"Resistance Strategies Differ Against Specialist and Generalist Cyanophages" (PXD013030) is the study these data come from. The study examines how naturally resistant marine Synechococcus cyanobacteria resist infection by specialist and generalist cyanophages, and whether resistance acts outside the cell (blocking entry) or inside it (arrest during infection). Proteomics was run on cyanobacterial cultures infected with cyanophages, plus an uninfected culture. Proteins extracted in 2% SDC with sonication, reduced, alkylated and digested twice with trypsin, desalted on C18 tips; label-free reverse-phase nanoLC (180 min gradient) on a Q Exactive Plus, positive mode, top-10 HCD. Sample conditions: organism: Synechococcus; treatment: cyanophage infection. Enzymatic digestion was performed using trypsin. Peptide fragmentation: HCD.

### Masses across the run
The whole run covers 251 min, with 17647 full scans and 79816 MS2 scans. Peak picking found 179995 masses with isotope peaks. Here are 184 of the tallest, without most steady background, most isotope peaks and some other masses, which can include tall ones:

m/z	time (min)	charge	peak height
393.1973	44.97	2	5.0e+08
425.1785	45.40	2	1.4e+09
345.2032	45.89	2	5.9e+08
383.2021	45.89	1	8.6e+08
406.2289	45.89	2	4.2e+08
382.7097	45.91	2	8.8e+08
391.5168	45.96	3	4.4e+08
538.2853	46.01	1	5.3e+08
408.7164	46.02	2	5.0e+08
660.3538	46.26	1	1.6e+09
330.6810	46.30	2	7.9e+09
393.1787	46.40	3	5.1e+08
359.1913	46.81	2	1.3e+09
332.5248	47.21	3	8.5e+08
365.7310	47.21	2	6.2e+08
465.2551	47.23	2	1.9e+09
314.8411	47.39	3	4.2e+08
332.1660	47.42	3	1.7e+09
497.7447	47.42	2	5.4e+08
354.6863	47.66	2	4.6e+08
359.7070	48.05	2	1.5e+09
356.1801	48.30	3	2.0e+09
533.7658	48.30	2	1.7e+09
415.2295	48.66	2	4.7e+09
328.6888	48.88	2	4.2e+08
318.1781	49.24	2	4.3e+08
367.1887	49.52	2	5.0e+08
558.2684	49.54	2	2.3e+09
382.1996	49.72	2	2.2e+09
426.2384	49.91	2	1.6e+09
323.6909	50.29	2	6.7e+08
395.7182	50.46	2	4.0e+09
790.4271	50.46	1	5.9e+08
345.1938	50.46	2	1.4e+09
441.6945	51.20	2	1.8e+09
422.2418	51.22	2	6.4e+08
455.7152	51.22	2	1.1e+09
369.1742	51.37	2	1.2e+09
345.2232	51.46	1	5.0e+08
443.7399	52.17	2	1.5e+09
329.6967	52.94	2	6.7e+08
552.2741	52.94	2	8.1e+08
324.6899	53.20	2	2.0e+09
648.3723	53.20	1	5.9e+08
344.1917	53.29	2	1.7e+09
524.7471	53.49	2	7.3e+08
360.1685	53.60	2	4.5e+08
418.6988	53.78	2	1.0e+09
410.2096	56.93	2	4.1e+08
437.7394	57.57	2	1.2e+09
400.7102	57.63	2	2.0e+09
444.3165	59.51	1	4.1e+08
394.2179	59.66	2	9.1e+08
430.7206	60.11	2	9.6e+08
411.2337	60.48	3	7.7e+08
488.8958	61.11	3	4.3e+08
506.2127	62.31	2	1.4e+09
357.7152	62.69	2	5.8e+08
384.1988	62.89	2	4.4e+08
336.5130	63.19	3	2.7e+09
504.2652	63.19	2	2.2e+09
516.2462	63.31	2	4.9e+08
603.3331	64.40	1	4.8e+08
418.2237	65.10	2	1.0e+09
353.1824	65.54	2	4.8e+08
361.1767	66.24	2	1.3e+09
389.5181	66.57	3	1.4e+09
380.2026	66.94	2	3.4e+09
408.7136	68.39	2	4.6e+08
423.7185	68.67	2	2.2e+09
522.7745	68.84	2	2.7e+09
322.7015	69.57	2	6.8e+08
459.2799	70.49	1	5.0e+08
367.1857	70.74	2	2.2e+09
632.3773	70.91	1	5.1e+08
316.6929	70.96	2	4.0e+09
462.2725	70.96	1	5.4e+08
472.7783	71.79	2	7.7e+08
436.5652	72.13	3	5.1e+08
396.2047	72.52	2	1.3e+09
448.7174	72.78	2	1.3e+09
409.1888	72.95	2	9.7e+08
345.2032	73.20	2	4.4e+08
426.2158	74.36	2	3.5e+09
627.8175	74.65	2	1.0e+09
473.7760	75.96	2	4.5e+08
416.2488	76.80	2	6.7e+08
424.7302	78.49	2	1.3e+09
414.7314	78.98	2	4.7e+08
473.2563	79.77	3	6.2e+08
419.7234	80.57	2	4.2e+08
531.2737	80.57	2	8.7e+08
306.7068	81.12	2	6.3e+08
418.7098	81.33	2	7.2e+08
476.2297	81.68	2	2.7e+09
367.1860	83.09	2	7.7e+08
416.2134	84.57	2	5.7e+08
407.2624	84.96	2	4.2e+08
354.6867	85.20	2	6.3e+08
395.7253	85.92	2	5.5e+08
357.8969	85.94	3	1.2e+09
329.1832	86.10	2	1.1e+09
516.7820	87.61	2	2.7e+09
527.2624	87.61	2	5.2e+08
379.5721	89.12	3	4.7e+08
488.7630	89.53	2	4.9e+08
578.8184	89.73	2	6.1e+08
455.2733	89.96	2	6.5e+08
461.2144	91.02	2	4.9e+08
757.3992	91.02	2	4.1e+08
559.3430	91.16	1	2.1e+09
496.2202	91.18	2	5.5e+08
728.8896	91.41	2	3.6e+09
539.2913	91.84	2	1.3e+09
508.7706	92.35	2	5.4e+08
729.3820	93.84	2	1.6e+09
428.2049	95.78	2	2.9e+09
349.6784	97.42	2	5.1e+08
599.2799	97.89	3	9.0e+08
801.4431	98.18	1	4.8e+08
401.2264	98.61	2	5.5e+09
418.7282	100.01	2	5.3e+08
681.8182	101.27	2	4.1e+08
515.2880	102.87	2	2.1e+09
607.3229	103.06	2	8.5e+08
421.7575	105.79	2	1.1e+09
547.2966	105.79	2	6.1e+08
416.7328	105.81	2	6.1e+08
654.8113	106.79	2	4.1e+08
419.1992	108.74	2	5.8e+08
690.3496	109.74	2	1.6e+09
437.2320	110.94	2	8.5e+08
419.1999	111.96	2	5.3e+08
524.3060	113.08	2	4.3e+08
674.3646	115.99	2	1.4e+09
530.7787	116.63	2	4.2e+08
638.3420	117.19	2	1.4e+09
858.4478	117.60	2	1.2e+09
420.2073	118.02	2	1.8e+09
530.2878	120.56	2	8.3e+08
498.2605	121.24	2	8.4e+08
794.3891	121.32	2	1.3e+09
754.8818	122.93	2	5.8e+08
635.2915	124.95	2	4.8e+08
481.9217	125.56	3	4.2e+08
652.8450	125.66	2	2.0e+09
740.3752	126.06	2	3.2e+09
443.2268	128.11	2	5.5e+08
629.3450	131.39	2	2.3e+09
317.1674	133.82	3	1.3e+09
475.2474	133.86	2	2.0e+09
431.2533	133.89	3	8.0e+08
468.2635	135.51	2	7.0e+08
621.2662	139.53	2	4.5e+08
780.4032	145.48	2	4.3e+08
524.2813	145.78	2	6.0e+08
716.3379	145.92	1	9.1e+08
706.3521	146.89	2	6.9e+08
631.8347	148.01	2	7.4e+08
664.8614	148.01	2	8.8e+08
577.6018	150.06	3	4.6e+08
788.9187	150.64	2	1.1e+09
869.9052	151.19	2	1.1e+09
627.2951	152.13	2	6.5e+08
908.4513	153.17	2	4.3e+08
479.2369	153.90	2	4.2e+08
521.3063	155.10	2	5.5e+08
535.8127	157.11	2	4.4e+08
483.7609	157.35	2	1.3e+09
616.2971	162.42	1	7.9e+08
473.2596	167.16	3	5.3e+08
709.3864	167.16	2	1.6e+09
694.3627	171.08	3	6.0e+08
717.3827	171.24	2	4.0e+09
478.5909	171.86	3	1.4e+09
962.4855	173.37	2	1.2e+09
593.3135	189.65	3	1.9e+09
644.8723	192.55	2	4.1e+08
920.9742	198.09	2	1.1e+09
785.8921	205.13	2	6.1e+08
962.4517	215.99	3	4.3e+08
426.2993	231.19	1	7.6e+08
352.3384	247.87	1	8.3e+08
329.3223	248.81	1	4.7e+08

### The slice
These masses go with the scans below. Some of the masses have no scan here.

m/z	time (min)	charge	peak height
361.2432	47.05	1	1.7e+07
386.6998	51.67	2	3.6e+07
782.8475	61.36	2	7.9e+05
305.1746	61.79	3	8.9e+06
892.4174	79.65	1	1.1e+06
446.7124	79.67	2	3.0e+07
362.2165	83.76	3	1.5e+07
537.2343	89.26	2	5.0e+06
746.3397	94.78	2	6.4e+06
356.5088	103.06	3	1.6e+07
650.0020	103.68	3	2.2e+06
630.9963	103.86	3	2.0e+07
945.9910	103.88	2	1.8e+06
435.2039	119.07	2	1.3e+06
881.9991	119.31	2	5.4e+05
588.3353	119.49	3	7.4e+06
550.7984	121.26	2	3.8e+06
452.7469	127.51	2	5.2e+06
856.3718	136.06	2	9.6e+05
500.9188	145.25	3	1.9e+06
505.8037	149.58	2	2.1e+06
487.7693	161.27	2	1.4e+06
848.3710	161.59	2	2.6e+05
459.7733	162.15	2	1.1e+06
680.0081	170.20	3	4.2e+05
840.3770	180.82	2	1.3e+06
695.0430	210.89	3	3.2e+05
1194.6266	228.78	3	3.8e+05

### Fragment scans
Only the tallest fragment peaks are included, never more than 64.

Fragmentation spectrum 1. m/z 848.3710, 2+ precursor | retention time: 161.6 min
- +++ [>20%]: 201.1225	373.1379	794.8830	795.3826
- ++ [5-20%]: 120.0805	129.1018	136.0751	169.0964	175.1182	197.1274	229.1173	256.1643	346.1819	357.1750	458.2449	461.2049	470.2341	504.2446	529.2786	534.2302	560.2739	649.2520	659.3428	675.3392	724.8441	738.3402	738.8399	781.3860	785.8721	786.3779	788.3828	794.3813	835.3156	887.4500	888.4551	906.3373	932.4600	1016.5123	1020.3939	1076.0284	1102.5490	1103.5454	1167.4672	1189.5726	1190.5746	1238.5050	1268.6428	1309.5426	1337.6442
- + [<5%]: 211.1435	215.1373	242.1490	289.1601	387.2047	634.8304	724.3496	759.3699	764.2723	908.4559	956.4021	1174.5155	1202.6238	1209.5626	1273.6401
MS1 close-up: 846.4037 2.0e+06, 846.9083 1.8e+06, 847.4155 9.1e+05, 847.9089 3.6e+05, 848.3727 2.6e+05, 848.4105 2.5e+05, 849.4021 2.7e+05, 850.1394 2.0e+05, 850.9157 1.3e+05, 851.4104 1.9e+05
Marked peaks:
  175.1182 y1+
  534.2302 y4+
  649.2520 y5+
  835.3156 y7+
  1020.3939 y9+
  1167.4672 y10+
  1238.5050 y11+
  1309.5426 y12+
  256.1643 b3+
  387.2047 b4+
  458.2449 b5+
  529.2786 b6+
  932.4600 b10+
  470.2341 y4-CH4SO+
  956.4021 y9-CH4SO+
  120.0805 F immonium
Peptide candidates: {"AALMAAFNAADDPM(ox)DR": "99%"}
Probably co-isolated: DLQFSSQVEVVDGNR/2 at m/z 846.92, with b2+ 229.1173, y2+ 289.1601, y3+ 346.1819, b3+ 357.1750, y4+ 461.2049, b4+ 504.2446, y5+ 560.2739, y6+ 659.3428, y7+ 788.3828, y8+ 887.4500, y10+ 1102.5490, y11+ 1189.5726

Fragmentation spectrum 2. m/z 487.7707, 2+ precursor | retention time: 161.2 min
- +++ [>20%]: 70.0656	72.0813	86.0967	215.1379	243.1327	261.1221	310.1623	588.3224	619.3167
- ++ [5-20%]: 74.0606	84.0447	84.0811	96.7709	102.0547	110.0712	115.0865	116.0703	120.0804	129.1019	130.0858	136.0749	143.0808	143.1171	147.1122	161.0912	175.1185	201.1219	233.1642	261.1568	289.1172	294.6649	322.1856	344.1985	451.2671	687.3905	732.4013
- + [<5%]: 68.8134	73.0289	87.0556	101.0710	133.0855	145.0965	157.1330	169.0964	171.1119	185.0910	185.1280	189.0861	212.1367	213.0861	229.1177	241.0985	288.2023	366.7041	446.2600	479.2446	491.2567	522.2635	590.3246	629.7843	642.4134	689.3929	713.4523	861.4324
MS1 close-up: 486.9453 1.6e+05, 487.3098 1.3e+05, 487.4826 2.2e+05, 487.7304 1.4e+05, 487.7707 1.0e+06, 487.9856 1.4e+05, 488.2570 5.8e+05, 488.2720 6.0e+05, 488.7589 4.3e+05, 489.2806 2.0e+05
Marked peaks:
  175.1185 y1+
  322.1856 y2+
  522.2635 y4+
  619.3167 y5+
  310.1623 y5++
  732.4013 y6+
  366.7041 y6++
  243.1327 b2+
  215.1379 a2+
  169.0964 internal PA
  70.0656 P immonium
  84.0447 E-H2O immonium
  86.0967 L/I immonium
  102.0547 E immonium
  120.0804 F immonium
Peptide candidates: {"LEIPAEFR": "99%"}

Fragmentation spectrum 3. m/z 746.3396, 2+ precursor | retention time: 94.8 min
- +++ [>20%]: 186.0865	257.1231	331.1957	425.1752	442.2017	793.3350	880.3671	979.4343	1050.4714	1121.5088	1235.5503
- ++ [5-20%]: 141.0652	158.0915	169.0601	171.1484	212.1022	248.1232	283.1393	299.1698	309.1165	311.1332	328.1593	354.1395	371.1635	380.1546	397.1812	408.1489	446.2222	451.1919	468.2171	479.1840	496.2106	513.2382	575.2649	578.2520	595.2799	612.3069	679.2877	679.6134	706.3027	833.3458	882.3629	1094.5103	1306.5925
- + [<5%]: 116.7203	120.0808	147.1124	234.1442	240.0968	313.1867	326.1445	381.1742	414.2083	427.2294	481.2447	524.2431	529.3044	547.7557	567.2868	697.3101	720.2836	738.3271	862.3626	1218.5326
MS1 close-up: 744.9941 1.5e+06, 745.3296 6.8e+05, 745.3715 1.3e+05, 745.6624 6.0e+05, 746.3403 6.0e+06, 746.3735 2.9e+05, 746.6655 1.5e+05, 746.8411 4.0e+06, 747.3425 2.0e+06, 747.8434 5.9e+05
Marked peaks:
  147.1124 y1+
  234.1442 y2+
  331.1957 y3+
  446.2222 y4+
  575.2649 y5+
  706.3027 y6+
  793.3350 y7+
  880.3671 y8+
  979.4343 y9+
  1050.4714 y10+
  1121.5088 y11+
  1235.5503 y12+
  1306.5925 y13+
  186.0865 b2+
  257.1231 b3+
  371.1635 b4+
  442.2017 b5+
  513.2382 b6+
  612.3069 b7+
  313.1867 y3-H2O+
  862.3626 y8-H2O+
  1218.5326 y12-NH3+
  169.0601 b2-NH3+
  240.0968 b3-NH3+
  354.1395 b4-NH3+
  425.1752 b5-NH3+
  496.2106 b6-NH3+
  595.2799 b7-NH3+
  158.0915 a2+
  414.2083 a5+
  328.1593 internal ANAA
Peptide candidates: {"ANANAAVSSMEDPSK": "99%"}

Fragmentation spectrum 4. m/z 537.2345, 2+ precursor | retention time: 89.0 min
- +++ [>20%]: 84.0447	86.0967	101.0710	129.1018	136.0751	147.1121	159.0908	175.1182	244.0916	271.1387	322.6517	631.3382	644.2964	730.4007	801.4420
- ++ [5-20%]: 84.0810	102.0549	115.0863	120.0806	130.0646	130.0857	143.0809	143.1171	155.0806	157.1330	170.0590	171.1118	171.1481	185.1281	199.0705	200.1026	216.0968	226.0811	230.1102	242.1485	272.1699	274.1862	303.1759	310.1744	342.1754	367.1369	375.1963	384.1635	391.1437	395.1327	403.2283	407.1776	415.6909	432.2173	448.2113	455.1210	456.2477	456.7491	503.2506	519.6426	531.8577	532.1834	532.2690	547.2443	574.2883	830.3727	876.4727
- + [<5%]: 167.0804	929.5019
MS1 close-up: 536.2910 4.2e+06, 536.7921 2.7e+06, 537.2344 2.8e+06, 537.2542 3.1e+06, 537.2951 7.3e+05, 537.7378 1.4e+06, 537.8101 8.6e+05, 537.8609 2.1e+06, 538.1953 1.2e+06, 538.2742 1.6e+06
Marked peaks:
  175.1182 y1+
  303.1759 y2+
  432.2173 y3+
  547.2443 y4+
  644.2964 y5+
  322.6517 y5++
  830.3727 y6+
  415.6909 y6++
  244.0916 b2+
  407.1776 y6-NH3++
  226.0811 b2-H2O+
  102.0549 a1+
  216.0968 a2+
  84.0447 E-H2O immonium
  101.0710 Q immonium
  159.0908 W immonium
Peptide candidates: {"ENWPDEQR": "99%"}

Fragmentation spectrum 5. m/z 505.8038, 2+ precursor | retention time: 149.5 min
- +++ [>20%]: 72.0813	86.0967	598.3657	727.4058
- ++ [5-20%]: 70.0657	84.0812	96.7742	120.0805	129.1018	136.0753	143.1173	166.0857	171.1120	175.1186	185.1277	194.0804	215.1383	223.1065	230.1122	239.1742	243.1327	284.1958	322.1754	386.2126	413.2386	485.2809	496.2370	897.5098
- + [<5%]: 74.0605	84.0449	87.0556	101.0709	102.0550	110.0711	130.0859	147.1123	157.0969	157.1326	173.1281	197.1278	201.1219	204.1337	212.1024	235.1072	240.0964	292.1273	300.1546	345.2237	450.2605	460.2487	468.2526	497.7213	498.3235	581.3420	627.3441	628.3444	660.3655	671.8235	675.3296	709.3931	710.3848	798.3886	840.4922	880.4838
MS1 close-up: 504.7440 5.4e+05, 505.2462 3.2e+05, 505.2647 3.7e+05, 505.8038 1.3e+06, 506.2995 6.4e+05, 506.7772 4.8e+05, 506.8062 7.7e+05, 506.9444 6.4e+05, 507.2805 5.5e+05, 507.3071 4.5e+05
Marked peaks:
  230.1122 y2+
  386.2126 y3+
  485.2809 y4+
  598.3657 y5+
  727.4058 y6+
  840.4922 y7+
  897.5098 y8+
  171.1120 b2+
  284.1958 b3+
  413.2386 b4+
  212.1024 y2-H2O+
  468.2526 y4-NH3+
  581.3420 y5-NH3+
  709.3931 y6-H2O+
  710.3848 y6-NH3+
  880.4838 y8-NH3+
  143.1173 a2+
  215.1383 internal LE-CO
  243.1327 internal LE
  300.1546 internal GLE
  70.0657 P immonium
  72.0813 V immonium
  84.0449 E-H2O immonium
  86.0967 L/I immonium
  87.0556 N immonium
  102.0550 E immonium
Peptide candidates: {"LGLELVRPN": "99%"}

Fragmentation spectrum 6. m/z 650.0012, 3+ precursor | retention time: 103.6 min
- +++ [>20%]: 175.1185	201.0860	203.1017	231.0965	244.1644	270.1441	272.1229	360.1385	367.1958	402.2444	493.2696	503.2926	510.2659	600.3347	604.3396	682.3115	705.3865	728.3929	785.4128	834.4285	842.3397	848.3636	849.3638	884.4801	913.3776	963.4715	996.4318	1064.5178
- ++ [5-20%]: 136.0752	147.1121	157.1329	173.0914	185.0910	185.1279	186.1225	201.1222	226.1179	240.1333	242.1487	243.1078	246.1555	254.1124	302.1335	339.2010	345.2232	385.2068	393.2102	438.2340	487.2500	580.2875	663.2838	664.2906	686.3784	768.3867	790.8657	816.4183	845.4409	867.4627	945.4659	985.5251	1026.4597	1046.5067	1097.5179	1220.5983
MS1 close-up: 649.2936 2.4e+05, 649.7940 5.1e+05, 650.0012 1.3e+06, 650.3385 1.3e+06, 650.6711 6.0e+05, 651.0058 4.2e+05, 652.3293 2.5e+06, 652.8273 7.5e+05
Marked peaks:
  175.1185 y1+
  246.1555 y2+
  345.2232 y3+
  402.2444 y4+
  503.2926 y5+
  604.3396 y6+
  705.3865 y7+
  834.4285 y8+
  963.4715 y9+
  1064.5178 y10+
  1220.5983 y12+
  487.2500 b4+
  600.3347 b5+
  728.3929 b6+
  785.4128 b7+
  393.2102 b7++
  884.4801 b8+
  985.5251 b9+
  493.2696 b9++
  816.4183 y8-H2O+
  945.4659 y9-H2O+
  1046.5067 y10-H2O+
  270.1441 b2-NH3+
  768.3867 b7-NH3+
  867.4627 b8-NH3+
  173.0914 internal AE-CO
  185.0910 internal TT-H2O
  201.0860 internal AE
  201.1222 internal VT
  203.1017 internal TT
  231.0965 internal TE
  242.1487 internal IQ
  360.1385 internal TEE
Peptide candidates: {"TK(cam)AEIQGVTEETTTGVAR": "40%", "(cam)-TKAEIQGVTEETTTGVAR": "25%"}

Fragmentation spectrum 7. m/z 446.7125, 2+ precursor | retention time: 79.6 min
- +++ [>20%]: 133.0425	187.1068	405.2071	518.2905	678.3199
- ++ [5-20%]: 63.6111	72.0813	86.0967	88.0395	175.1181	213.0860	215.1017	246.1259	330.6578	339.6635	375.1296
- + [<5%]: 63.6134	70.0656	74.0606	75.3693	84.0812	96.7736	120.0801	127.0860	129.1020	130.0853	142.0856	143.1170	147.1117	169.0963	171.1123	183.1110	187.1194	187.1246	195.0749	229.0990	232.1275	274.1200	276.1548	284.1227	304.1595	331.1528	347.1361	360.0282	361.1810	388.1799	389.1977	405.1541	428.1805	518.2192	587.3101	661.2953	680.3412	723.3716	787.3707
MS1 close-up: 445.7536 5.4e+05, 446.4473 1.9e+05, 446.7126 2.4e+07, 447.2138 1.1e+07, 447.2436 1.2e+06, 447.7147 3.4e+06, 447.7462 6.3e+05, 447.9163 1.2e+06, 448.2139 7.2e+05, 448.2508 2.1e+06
Marked peaks:
  175.1181 y1+
  304.1595 y2+
  405.2071 y3+
  518.2905 y4+
  678.3199 y5+
  339.6635 y5++
  389.1977 y6++
  215.1017 b2+
  375.1296 b3+
  388.1799 y3-NH3+
  661.2953 y5-NH3+
  330.6578 y5-H2O++
  331.1528 y5-NH3++
  88.0395 a1+
  187.1068 a2+
  347.1361 a3+
  246.1259 internal C(cam)I-CO
  274.1200 internal C(cam)I
  72.0813 V immonium
  74.0606 T immonium
  86.0967 L/I immonium
  133.0425 C(cam) immonium
Peptide candidates: {"DVC(cam)ITER": "99%"}

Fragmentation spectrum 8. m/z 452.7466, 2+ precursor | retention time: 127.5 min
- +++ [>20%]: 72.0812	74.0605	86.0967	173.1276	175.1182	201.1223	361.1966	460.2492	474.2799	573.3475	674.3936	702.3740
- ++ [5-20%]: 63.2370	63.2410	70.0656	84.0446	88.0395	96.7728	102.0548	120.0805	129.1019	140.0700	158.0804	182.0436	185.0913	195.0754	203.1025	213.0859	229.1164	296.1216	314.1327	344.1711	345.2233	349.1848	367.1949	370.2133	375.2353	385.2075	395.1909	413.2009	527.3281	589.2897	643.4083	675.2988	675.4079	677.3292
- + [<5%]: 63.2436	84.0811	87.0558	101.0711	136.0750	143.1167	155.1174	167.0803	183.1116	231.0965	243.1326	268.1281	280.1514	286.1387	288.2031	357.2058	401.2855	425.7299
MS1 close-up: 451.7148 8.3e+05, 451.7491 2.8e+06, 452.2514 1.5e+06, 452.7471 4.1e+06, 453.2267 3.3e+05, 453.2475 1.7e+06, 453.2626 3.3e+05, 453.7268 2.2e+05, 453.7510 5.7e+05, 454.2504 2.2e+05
Marked peaks:
  175.1182 y1+
  361.1966 y2+
  474.2799 y3+
  573.3475 y4+
  674.3936 y5+
  231.0965 b2+
  344.1711 y2-NH3+
  213.0859 b2-H2O+
  314.1327 b3-H2O+
  413.2009 b4-H2O+
  102.0548 a1+
  203.1025 a2+
  173.1276 internal TV-CO
  183.1116 internal TV-H2O
  201.1223 internal TV
  72.0812 V immonium
  74.0605 T immonium
  84.0446 E-H2O immonium
  86.0967 L/I immonium
Peptide candidates: {"ETTVLWR": "99%"}

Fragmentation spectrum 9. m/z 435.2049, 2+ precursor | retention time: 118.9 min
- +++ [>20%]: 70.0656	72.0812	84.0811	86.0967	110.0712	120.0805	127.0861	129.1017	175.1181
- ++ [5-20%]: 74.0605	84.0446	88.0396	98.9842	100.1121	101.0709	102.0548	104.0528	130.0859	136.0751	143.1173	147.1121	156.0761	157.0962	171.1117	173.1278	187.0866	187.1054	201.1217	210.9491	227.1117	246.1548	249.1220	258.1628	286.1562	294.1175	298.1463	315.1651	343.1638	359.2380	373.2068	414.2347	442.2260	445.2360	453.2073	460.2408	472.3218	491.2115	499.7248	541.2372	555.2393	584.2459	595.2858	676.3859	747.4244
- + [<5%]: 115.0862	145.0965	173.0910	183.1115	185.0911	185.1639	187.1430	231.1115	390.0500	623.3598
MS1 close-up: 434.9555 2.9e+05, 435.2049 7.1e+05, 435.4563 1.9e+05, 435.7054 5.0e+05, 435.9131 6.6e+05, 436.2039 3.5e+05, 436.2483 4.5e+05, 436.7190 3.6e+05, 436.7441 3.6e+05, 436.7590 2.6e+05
Marked peaks:
  156.0761 y1+
  227.1117 y2+
  453.2073 y4+
  584.2459 y5+
  286.1562 b2+
  258.1628 a2+
  70.0656 P immonium
  72.0812 V immonium
  84.0446 E-H2O immonium
  102.0548 E immonium
  104.0528 M immonium
  110.0712 H immonium
Peptide candidates: {"VWMPEAH": "45%"}

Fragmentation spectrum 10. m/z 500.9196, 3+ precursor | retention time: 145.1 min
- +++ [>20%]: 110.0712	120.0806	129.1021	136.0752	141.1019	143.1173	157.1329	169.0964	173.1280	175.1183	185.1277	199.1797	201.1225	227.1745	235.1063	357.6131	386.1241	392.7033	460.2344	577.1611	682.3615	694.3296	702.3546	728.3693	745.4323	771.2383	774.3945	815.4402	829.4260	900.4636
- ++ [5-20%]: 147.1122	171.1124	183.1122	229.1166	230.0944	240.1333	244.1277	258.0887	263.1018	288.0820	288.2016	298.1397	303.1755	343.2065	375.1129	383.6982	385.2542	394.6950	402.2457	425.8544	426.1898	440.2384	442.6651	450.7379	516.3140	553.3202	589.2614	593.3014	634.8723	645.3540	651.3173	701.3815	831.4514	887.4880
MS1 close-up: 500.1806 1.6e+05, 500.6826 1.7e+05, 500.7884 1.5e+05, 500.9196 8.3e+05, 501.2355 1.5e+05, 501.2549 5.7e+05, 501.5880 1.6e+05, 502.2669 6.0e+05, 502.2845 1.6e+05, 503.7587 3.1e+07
Marked peaks:
  175.1183 y1+
  303.1755 y2+
  440.2384 y3+
  553.3202 y4+
  682.3615 y5+
  829.4260 y6+
  900.4636 y7+
  450.7379 y7++
  593.3014 y10++
  694.3296 y12++
  201.1225 b2+
  183.1122 b2-H2O+
  298.1397 b3-H2O+
  173.1280 a2+
  288.0820 internal DGD
  375.1129 internal SDGD
  110.0712 H immonium
  120.0806 F immonium
Peptide candidates: {"LSDGDLAFELHQR": "99%"}

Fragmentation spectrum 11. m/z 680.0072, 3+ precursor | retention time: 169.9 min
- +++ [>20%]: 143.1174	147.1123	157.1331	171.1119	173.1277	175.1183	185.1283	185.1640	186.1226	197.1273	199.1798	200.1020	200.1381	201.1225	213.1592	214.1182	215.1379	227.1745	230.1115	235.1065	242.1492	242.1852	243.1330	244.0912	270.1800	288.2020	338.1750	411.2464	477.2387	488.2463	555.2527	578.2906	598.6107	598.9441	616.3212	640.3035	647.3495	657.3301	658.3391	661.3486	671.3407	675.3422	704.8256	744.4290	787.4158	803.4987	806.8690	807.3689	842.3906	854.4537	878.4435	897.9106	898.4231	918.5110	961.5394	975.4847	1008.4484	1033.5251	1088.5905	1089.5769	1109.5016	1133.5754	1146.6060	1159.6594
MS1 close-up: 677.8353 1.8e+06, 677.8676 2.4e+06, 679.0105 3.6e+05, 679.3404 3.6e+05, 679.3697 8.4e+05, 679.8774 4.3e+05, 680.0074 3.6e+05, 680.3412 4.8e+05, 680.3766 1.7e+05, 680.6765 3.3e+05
Marked peaks:
  175.1183 y1+
  1008.4484 y8+
  1109.5016 y9+
  555.2527 y9++
  640.3035 y11++
  704.8256 y12++
  806.8690 y14++
  842.3906 y15++
  227.1745 b2+
  897.9106 y16-NH3++
  199.1798 a2+
  807.3689 y14++ iso1
Peptide candidates: {"LIQAGFEAVTAETHFM(ox)TR": "90%"}

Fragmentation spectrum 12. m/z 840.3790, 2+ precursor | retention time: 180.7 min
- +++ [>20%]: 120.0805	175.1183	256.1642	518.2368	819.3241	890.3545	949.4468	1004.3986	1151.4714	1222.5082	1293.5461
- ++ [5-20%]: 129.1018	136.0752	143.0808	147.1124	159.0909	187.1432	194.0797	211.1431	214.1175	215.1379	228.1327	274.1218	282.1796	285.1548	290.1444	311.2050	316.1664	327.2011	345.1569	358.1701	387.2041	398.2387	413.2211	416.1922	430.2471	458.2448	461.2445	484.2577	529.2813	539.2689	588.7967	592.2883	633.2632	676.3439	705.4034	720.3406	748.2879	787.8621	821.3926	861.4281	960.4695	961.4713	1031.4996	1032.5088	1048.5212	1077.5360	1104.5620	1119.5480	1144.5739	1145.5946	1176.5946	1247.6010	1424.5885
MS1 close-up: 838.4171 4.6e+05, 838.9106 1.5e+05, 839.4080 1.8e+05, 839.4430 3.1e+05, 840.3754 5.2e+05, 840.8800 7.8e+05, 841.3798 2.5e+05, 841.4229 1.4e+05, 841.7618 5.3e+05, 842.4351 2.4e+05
Against scan 1, this peptide measures about 15.98 Da lighter. Recurring here: scan 1's b3+, b4+, b5+, b6+ and y1+. Moved by the same mass: that scan's y4+ to 518.2368, y5+ to 633.2632, y7+ to 819.3241, y9+ to 1004.3986, y10+ to 1151.4714.
Marked peaks:
  175.1183 y1+
  290.1444 y2+
  518.2368 y4+
  633.2632 y5+
  748.2879 y6+
  819.3241 y7+
  890.3545 y8+
  1004.3986 y9+
  1151.4714 y10+
  1222.5082 y11+
  1293.5461 y12+
  1424.5885 y13+
  143.0808 b2+
  256.1642 b3+
  387.2041 b4+
  458.2448 b5+
  529.2813 b6+
  676.3439 b7+
  861.4281 b9+
  430.2471 a5+
  274.1218 internal MAA
  316.1664 internal ALM
  120.0805 F immonium
Peptide candidates: {"AALMAAFNAADDPMDR": "99%"}

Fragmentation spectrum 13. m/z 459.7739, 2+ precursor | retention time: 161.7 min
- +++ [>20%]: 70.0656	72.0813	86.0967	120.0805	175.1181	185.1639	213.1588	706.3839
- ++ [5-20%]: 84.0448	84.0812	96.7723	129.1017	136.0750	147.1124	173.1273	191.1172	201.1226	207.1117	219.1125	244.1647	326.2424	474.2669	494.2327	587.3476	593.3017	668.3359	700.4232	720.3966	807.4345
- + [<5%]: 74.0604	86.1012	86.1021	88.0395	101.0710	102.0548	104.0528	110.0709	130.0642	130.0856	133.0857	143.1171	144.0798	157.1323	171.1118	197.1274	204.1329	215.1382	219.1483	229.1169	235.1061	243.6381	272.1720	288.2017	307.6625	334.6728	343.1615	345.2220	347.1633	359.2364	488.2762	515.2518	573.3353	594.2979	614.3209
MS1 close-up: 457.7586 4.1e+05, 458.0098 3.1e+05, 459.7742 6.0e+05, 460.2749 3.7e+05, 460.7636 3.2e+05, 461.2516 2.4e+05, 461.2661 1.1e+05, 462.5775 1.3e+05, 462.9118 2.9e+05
Marked peaks:
  175.1181 y1+
  347.1633 y3+
  494.2327 y4+
  593.3017 y5+
  706.3839 y6+
  213.1588 b2+
  326.2424 b3+
  185.1639 a2+
  72.0813 V immonium
  86.0967 L/I immonium
  88.0395 D immonium
  120.0805 F immonium
Peptide candidates: {"LVLVFGDR": "98%"}

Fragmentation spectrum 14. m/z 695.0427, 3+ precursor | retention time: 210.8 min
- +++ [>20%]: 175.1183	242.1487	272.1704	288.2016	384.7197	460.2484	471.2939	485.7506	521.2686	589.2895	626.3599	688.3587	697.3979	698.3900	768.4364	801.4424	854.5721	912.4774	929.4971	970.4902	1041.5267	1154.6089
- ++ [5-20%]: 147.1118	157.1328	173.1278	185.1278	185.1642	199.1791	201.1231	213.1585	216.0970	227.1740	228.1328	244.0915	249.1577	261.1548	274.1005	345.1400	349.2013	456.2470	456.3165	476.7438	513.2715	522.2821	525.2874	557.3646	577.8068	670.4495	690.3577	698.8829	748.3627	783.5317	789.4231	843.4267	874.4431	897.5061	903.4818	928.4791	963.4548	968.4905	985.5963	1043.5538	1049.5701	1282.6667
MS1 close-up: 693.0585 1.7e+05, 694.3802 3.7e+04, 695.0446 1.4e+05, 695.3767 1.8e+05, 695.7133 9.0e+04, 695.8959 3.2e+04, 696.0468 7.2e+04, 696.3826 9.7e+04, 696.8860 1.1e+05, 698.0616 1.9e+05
Marked peaks:
  175.1183 y1+
  288.2016 y2+
  460.2484 y4+
  589.2895 y5+
  688.3587 y6+
  801.4424 y7+
  929.4971 y8+
  513.2715 b4+
  626.3599 b5+
  697.3979 b6+
  349.2013 b6++
  768.4364 b7+
  384.7197 b7++
  970.4902 b9+
  485.7506 b9++
  1041.5267 b10+
  521.2686 b10++
  1154.6089 b11+
  577.8068 b11++
  1282.6667 b12+
  912.4774 y8-NH3+
  456.2470 y8-H2O++
  476.7438 b9-H2O++
  157.1328 internal LA-CO
  185.1278 internal LA
  185.1642 internal LV-CO
  213.1585 internal LV
  228.1328 internal VQ
  242.1487 internal LQ
  274.1005 internal ASD
  345.1400 internal AASD
Peptide candidates: {"RVQELAASDALQLVEGDLR": "99%"}

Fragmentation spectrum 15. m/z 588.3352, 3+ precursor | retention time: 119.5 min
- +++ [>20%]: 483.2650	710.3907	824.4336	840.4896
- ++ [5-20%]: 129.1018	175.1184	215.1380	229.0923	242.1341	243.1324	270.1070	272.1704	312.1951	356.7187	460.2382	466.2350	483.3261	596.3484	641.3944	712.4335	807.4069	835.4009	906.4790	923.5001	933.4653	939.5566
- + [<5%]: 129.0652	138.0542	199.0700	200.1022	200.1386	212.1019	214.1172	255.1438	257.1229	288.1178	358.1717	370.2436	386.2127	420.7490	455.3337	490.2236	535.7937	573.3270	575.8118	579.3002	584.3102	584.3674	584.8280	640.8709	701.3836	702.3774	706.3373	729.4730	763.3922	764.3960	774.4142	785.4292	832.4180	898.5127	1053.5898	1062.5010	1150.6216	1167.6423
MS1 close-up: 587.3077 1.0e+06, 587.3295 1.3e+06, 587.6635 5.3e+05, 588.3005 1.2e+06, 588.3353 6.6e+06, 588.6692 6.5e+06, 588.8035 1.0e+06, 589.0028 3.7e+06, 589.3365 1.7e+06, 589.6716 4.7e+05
Marked peaks:
  175.1184 y1+
  272.1704 y2+
  386.2127 y3+
  483.2650 y4+
  242.1341 y4++
  596.3484 y5+
  710.3907 y6+
  824.4336 y7+
  923.5001 y8+
  370.2436 b4+
  483.3261 b5+
  641.3944 b7+
  712.4335 b8+
  356.7187 b8++
  840.4896 b9+
  420.7490 b9++
  939.5566 b10+
  1167.6423 b12+
  640.8709 b13++
  255.1438 y2-NH3+
  466.2350 y4-NH3+
  807.4069 y7-NH3+
  906.4790 y8-NH3+
  312.1951 b7-H2O++
  1150.6216 b12-NH3+
  575.8118 b12-NH3++
  455.3337 a5+
  129.0652 internal GA
  200.1022 internal AQ
  212.1019 internal PN
  214.1172 internal VN
  215.1380 internal LT
  229.0923 internal NN
  257.1229 internal GAQ
  358.1717 internal TGAQ
Peptide candidates: {"KVAALTGAQVNNLPNPR": "99%"}

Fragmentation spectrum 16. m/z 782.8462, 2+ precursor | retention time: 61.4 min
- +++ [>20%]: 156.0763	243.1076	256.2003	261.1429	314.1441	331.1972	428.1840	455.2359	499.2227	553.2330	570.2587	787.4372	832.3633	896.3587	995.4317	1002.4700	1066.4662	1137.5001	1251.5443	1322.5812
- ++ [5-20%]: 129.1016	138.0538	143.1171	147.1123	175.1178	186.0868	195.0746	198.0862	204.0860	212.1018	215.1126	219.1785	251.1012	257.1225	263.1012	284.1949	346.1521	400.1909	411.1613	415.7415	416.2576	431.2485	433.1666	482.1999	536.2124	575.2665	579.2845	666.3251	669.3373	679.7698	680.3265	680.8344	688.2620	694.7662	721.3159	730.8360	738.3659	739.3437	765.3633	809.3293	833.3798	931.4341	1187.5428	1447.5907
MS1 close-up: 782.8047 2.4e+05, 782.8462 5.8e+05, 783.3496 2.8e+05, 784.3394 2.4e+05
Relative to scan 3, this peptide measures about 73.01 Da heavier. Recurring here: that scan's y1+, y3+ and y5+.
Marked peaks:
  147.1123 y1+
  331.1972 y3+
  575.2665 y5+
  809.3293 y7+
  896.3587 y8+
  995.4317 y9+
  1066.4662 y10+
  1137.5001 y11+
  1251.5443 y12+
  1322.5812 y13+
  243.1076 b2+
  314.1441 b3+
  428.1840 b4+
  499.2227 b5+
  570.2587 b6+
  129.1016 y1-H2O+
  832.3633 y8-CH4SO+
  931.4341 y9-CH4SO+
  1002.4700 y10-CH4SO+
  1187.5428 y12-CH4SO+
  411.1613 b4-NH3+
  482.1999 b5-NH3+
  553.2330 b6-NH3+
  215.1126 a2+
  400.1909 a4+
  186.0868 internal NA
  257.1225 internal ANA
Peptide candidates: {"(cam)-ANANAAVSSM(ox)EDPSK": "55%"}

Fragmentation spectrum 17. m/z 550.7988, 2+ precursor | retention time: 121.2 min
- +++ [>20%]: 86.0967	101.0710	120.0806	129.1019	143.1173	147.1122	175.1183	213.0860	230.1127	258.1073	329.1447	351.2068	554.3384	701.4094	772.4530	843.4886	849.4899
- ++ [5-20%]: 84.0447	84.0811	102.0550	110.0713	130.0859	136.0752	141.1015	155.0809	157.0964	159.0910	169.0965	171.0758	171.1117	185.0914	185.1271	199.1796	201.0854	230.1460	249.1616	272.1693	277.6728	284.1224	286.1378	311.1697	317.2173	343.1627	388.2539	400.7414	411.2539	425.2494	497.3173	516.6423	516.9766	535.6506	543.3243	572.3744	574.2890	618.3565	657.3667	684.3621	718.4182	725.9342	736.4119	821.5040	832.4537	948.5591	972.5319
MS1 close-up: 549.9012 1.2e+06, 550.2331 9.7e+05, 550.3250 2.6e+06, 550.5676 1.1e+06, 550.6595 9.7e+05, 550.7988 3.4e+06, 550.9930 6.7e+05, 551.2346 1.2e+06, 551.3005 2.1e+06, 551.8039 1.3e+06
Marked peaks:
  147.1122 y1+
  317.2173 y3+
  388.2539 y4+
  572.3744 y6+
  701.4094 y7+
  772.4530 y8+
  843.4886 y9+
  972.5319 y10+
  258.1073 b2+
  329.1447 b3+
  129.1019 y1-H2O+
  130.0859 y1-NH3+
  101.0710 a1+
  230.1127 a2+
  143.1173 internal GL-CO
  171.1117 internal GL
  185.1271 internal AI
  201.0854 internal EA
  343.1627 internal AAEA
  84.0447 E-H2O immonium
  84.0811 K-NH3 immonium
  86.0967 L/I immonium
  102.0550 E immonium
Peptide candidates: {"(cam)-AEAAEAIAGLK": "75%", "AE(cam)AAEAIAGLK": "10%"}

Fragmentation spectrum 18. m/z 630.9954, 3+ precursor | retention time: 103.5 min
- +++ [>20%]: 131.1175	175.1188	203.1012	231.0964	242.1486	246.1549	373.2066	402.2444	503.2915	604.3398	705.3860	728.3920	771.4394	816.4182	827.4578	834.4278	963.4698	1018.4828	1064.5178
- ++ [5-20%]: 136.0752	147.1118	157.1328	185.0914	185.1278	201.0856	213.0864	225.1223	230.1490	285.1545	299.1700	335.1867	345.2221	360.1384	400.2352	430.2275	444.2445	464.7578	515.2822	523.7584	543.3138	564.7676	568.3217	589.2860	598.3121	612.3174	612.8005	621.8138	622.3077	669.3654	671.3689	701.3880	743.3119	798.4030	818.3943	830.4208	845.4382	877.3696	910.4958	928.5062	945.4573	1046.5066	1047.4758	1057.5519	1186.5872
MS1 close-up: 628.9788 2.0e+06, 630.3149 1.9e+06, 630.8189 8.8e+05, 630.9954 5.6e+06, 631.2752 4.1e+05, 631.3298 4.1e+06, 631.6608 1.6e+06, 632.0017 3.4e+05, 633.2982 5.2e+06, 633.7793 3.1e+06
Marked peaks:
  175.1188 y1+
  246.1549 y2+
  345.2221 y3+
  402.2444 y4+
  503.2915 y5+
  604.3398 y6+
  705.3860 y7+
  834.4278 y8+
  963.4698 y9+
  1064.5178 y10+
  230.1490 b2+
  430.2275 b4+
  543.3138 b5+
  671.3689 b6+
  728.3920 b7+
  827.4578 b8+
  928.5062 b9+
  464.7578 b9++
  1057.5519 b10+
  1186.5872 b11+
  816.4182 y8-H2O+
  945.4573 y9-H2O+
  1046.5066 y10-H2O+
  523.7584 y10-H2O++
  910.4958 b9-H2O+
  185.0914 internal TT-H2O
  201.0856 internal AE
  203.1012 internal TT
  213.0864 internal TE-H2O
  231.0964 internal TE
  242.1486 internal IQ
  285.1545 internal QGV
  299.1700 internal IQG
  360.1384 internal TEE
Peptide candidates: {"TKAEIQGVTEETTTGVAR": "99%"}

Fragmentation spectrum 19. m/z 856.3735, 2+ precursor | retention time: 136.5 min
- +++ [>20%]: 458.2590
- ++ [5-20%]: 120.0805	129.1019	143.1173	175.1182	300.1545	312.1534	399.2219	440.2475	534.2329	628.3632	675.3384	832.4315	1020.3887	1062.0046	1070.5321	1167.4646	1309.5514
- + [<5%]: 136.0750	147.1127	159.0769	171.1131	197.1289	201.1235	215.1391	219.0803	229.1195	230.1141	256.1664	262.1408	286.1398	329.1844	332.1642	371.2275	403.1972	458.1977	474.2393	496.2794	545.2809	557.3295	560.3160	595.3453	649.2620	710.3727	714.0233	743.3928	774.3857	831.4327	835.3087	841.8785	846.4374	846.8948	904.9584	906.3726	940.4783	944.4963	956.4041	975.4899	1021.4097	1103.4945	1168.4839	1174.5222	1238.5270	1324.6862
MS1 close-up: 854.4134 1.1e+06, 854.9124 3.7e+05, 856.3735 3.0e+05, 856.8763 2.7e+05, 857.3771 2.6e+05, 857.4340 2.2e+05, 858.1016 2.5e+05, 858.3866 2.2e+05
Relative to scan 1, this peptide measures about 16.01 Da heavier. Recurring here: that scan's y1+, y4+, y5+, y7+, y9+, y10+, y11+ and y12+. Moved by the same mass: scan 1's b5+ to 474.2393, b6+ to 545.2809.
Marked peaks:
  175.1182 y1+
  534.2329 y4+
  649.2620 y5+
  835.3087 y7+
  906.3726 y8+
  1020.3887 y9+
  1167.4646 y10+
  1238.5270 y11+
  1309.5514 y12+
  256.1664 b3+
  403.1972 b4+
  474.2393 b5+
  545.2809 b6+
  956.4041 y9-CH4SO+
  332.1642 internal ALM(ox)
  120.0805 F immonium
Peptide candidates: {"AALM(ox)AAFNAADDPM(ox)DR": "99%"}

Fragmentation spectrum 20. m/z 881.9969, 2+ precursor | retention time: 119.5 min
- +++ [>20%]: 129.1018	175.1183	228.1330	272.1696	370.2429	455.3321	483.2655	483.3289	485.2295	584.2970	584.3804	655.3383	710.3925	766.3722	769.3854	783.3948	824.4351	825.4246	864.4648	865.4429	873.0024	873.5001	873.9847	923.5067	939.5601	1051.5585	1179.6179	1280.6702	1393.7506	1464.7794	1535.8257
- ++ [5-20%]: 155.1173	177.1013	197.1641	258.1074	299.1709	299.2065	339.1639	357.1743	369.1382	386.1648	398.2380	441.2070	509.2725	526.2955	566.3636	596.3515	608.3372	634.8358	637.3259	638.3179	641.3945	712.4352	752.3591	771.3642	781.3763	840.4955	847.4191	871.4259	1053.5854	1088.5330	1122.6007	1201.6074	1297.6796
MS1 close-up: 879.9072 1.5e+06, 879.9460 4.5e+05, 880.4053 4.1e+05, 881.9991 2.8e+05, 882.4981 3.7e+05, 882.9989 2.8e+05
Same neutral mass as scan 15, in a different charge state and at about the same time. The peaks in common include scan 15's b10+, y1+, y2+, y4+, y5+, y6+, y7+ and y8+.
Marked peaks:
  175.1183 y1+
  272.1696 y2+
  483.2655 y4+
  596.3515 y5+
  710.3925 y6+
  824.4351 y7+
  923.5067 y8+
  1051.5585 y9+
  1122.6007 y10+
  1179.6179 y11+
  1280.6702 y12+
  1393.7506 y13+
  1464.7794 y14+
  1535.8257 y15+
  299.2065 b3+
  370.2429 b4+
  483.3289 b5+
  584.3804 b6+
  641.3945 b7+
  712.4352 b8+
  840.4955 b9+
  939.5601 b10+
  1053.5854 b11+
  566.3636 b6-H2O+
  455.3321 a5+
  873.0024 precursor-H2O++
  228.1330 internal QV
  299.1709 internal AQV
  873.5001 precursor-H2O++ iso1
Peptide candidates: {"KVAALTGAQVNNLPNPR": "99%"}

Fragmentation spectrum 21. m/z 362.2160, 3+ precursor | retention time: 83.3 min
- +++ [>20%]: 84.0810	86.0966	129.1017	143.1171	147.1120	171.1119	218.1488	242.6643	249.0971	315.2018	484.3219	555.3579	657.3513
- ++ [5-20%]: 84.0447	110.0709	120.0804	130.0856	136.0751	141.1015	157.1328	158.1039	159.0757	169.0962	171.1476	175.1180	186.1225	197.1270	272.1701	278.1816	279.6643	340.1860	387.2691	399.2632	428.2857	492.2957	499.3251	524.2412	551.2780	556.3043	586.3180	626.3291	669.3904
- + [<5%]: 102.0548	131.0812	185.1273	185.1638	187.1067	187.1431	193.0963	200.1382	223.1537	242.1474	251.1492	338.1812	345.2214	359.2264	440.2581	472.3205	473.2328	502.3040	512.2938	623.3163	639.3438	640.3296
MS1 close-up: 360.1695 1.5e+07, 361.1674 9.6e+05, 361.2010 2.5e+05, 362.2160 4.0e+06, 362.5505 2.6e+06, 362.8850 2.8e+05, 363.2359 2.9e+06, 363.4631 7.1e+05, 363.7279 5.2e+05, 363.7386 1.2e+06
Marked peaks:
  147.1120 y1+
  218.1488 y2+
  315.2018 y3+
  158.1039 y3++
  428.2857 y4+
  499.3251 y5+
  399.2632 y7++
  492.2957 y9++
  159.0757 b2+
  473.2328 b4+
  586.3180 b5+
  657.3513 b6+
  129.1017 y1-H2O+
  130.0856 y1-NH3+
  200.1382 y2-H2O+
  639.3438 b6-H2O+
  640.3296 b6-NH3+
  131.0812 a2+
  84.0447 E-H2O immonium
  84.0810 K-NH3 immonium
  86.0966 L/I immonium
  102.0548 E immonium
Peptide candidates: {"TGEK(cam)IAIPAK": "70%"}

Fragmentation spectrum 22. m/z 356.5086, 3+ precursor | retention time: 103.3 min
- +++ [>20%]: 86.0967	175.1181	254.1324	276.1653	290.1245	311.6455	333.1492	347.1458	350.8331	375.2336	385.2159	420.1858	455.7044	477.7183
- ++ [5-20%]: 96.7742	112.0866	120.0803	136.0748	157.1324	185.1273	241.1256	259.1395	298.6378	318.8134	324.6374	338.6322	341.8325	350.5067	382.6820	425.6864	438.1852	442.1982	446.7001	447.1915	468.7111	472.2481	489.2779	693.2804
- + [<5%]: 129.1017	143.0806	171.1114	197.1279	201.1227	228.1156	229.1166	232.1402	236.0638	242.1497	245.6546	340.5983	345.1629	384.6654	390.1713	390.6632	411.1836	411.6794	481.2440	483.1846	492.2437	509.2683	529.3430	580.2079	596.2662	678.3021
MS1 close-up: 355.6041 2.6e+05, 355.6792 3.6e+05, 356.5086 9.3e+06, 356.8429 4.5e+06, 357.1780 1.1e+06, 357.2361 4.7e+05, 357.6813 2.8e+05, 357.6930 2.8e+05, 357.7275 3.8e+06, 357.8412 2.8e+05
Marked peaks:
  175.1181 y1+
  276.1653 y2+
  375.2336 y3+
  489.2779 y4+
  442.1982 y8++
  477.7183 y9++
  318.8134 y9+++
  185.1273 b2+
  693.2804 b7+
  259.1395 y2-NH3+
  472.2481 y4-NH3+
  468.7111 y9-H2O++
  157.1324 a2+
  350.5067 precursor-H2O+++
  350.8331 precursor-NH3+++
  242.1497 internal AGL
  86.0967 L/I immonium
  112.0866 R-NH3 immonium
Peptide candidates: {"LAAGLDNVTR and a calcium ion in place of two protons (+37.947 Da), position not fixed by the fragments": "90%"}

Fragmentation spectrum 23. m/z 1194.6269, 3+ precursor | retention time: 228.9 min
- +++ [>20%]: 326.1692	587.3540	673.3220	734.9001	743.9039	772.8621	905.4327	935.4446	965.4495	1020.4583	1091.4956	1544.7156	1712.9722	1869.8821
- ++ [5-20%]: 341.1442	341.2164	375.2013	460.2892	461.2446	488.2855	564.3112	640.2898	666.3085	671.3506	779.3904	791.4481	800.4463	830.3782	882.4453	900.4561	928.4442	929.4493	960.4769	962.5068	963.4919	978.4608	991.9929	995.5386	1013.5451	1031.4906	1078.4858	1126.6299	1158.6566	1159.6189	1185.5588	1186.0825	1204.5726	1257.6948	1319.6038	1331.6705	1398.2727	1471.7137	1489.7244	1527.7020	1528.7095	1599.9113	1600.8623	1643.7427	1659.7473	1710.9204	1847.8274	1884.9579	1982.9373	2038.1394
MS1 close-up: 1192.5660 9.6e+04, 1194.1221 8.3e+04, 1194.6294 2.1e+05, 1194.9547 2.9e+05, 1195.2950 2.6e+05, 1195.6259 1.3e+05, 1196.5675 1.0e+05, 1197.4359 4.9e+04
Marked peaks:
  564.3112 y4+
  905.4327 y7+
  1020.4583 y8+
  1091.4956 y9+
  1204.5726 y10+
  1319.6038 y11+
  1544.7156 y13+
  772.8621 y13++
  1659.7473 y14+
  830.3782 y14++
  1869.8821 y16+
  935.4446 y16++
  991.9929 y17++
  375.2013 b3+
  488.2855 b4+
  587.3540 b5+
  962.5068 b8+
  1257.6948 b11+
  743.9039 b13++
  800.4463 b14++
  1712.9722 b15+
  2038.1394 b18+
  1527.7020 y13-NH3+
  1489.7244 y26-NH3++
  734.9001 b13-H2O++
  791.4481 b14-H2O++
  460.2892 a4+
  326.1692 internal PLD
  341.1442 internal DPQ
  341.2164 internal INL
  640.2898 internal PQDIAD
  666.3085 internal PLDPQD
  1528.7095 y13-NH3+ iso1
Peptide candidates: {"FINLVSC(cam)KPVVQTLLPLDPQDIADPEDEIFR": "99%"}

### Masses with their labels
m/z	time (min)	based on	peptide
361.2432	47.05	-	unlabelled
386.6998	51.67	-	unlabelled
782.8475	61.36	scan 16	(cam)-ANANAAVSSM(ox)EDPSK (uncertain)
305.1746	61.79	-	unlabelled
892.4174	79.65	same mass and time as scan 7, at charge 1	DVC(cam)ITER
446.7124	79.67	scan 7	DVC(cam)ITER
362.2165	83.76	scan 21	TGEK(cam)IAIPAK (uncertain)
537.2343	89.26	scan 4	ENWPDEQR
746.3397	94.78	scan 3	ANANAAVSSMEDPSK
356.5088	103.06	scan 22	LAAGLDNVTR plus a calcium ion in place of two protons (+37.947 Da), site not determined
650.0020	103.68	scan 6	TK(cam)AEIQGVTEETTTGVAR (only a guess)
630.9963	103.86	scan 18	TKAEIQGVTEETTTGVAR
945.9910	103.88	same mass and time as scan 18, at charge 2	TKAEIQGVTEETTTGVAR
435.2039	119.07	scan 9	VWMPEAH (only a guess)
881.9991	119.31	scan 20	KVAALTGAQVNNLPNPR
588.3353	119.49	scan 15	KVAALTGAQVNNLPNPR
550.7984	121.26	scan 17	(cam)-AEAAEAIAGLK (uncertain)
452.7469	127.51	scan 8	ETTVLWR
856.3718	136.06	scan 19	AALM(ox)AAFNAADDPM(ox)DR
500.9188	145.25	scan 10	LSDGDLAFELHQR
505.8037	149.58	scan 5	LGLELVRPN
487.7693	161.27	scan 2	LEIPAEFR
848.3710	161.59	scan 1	AALMAAFNAADDPM(ox)DR
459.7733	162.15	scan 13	LVLVFGDR
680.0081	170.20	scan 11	LIQAGFEAVTAETHFM(ox)TR
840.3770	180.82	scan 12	AALMAAFNAADDPMDR
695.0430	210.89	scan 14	RVQELAASDALQLVEGDLR
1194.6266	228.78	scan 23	FINLVSC(cam)KPVVQTLLPLDPQDIADPEDEIFR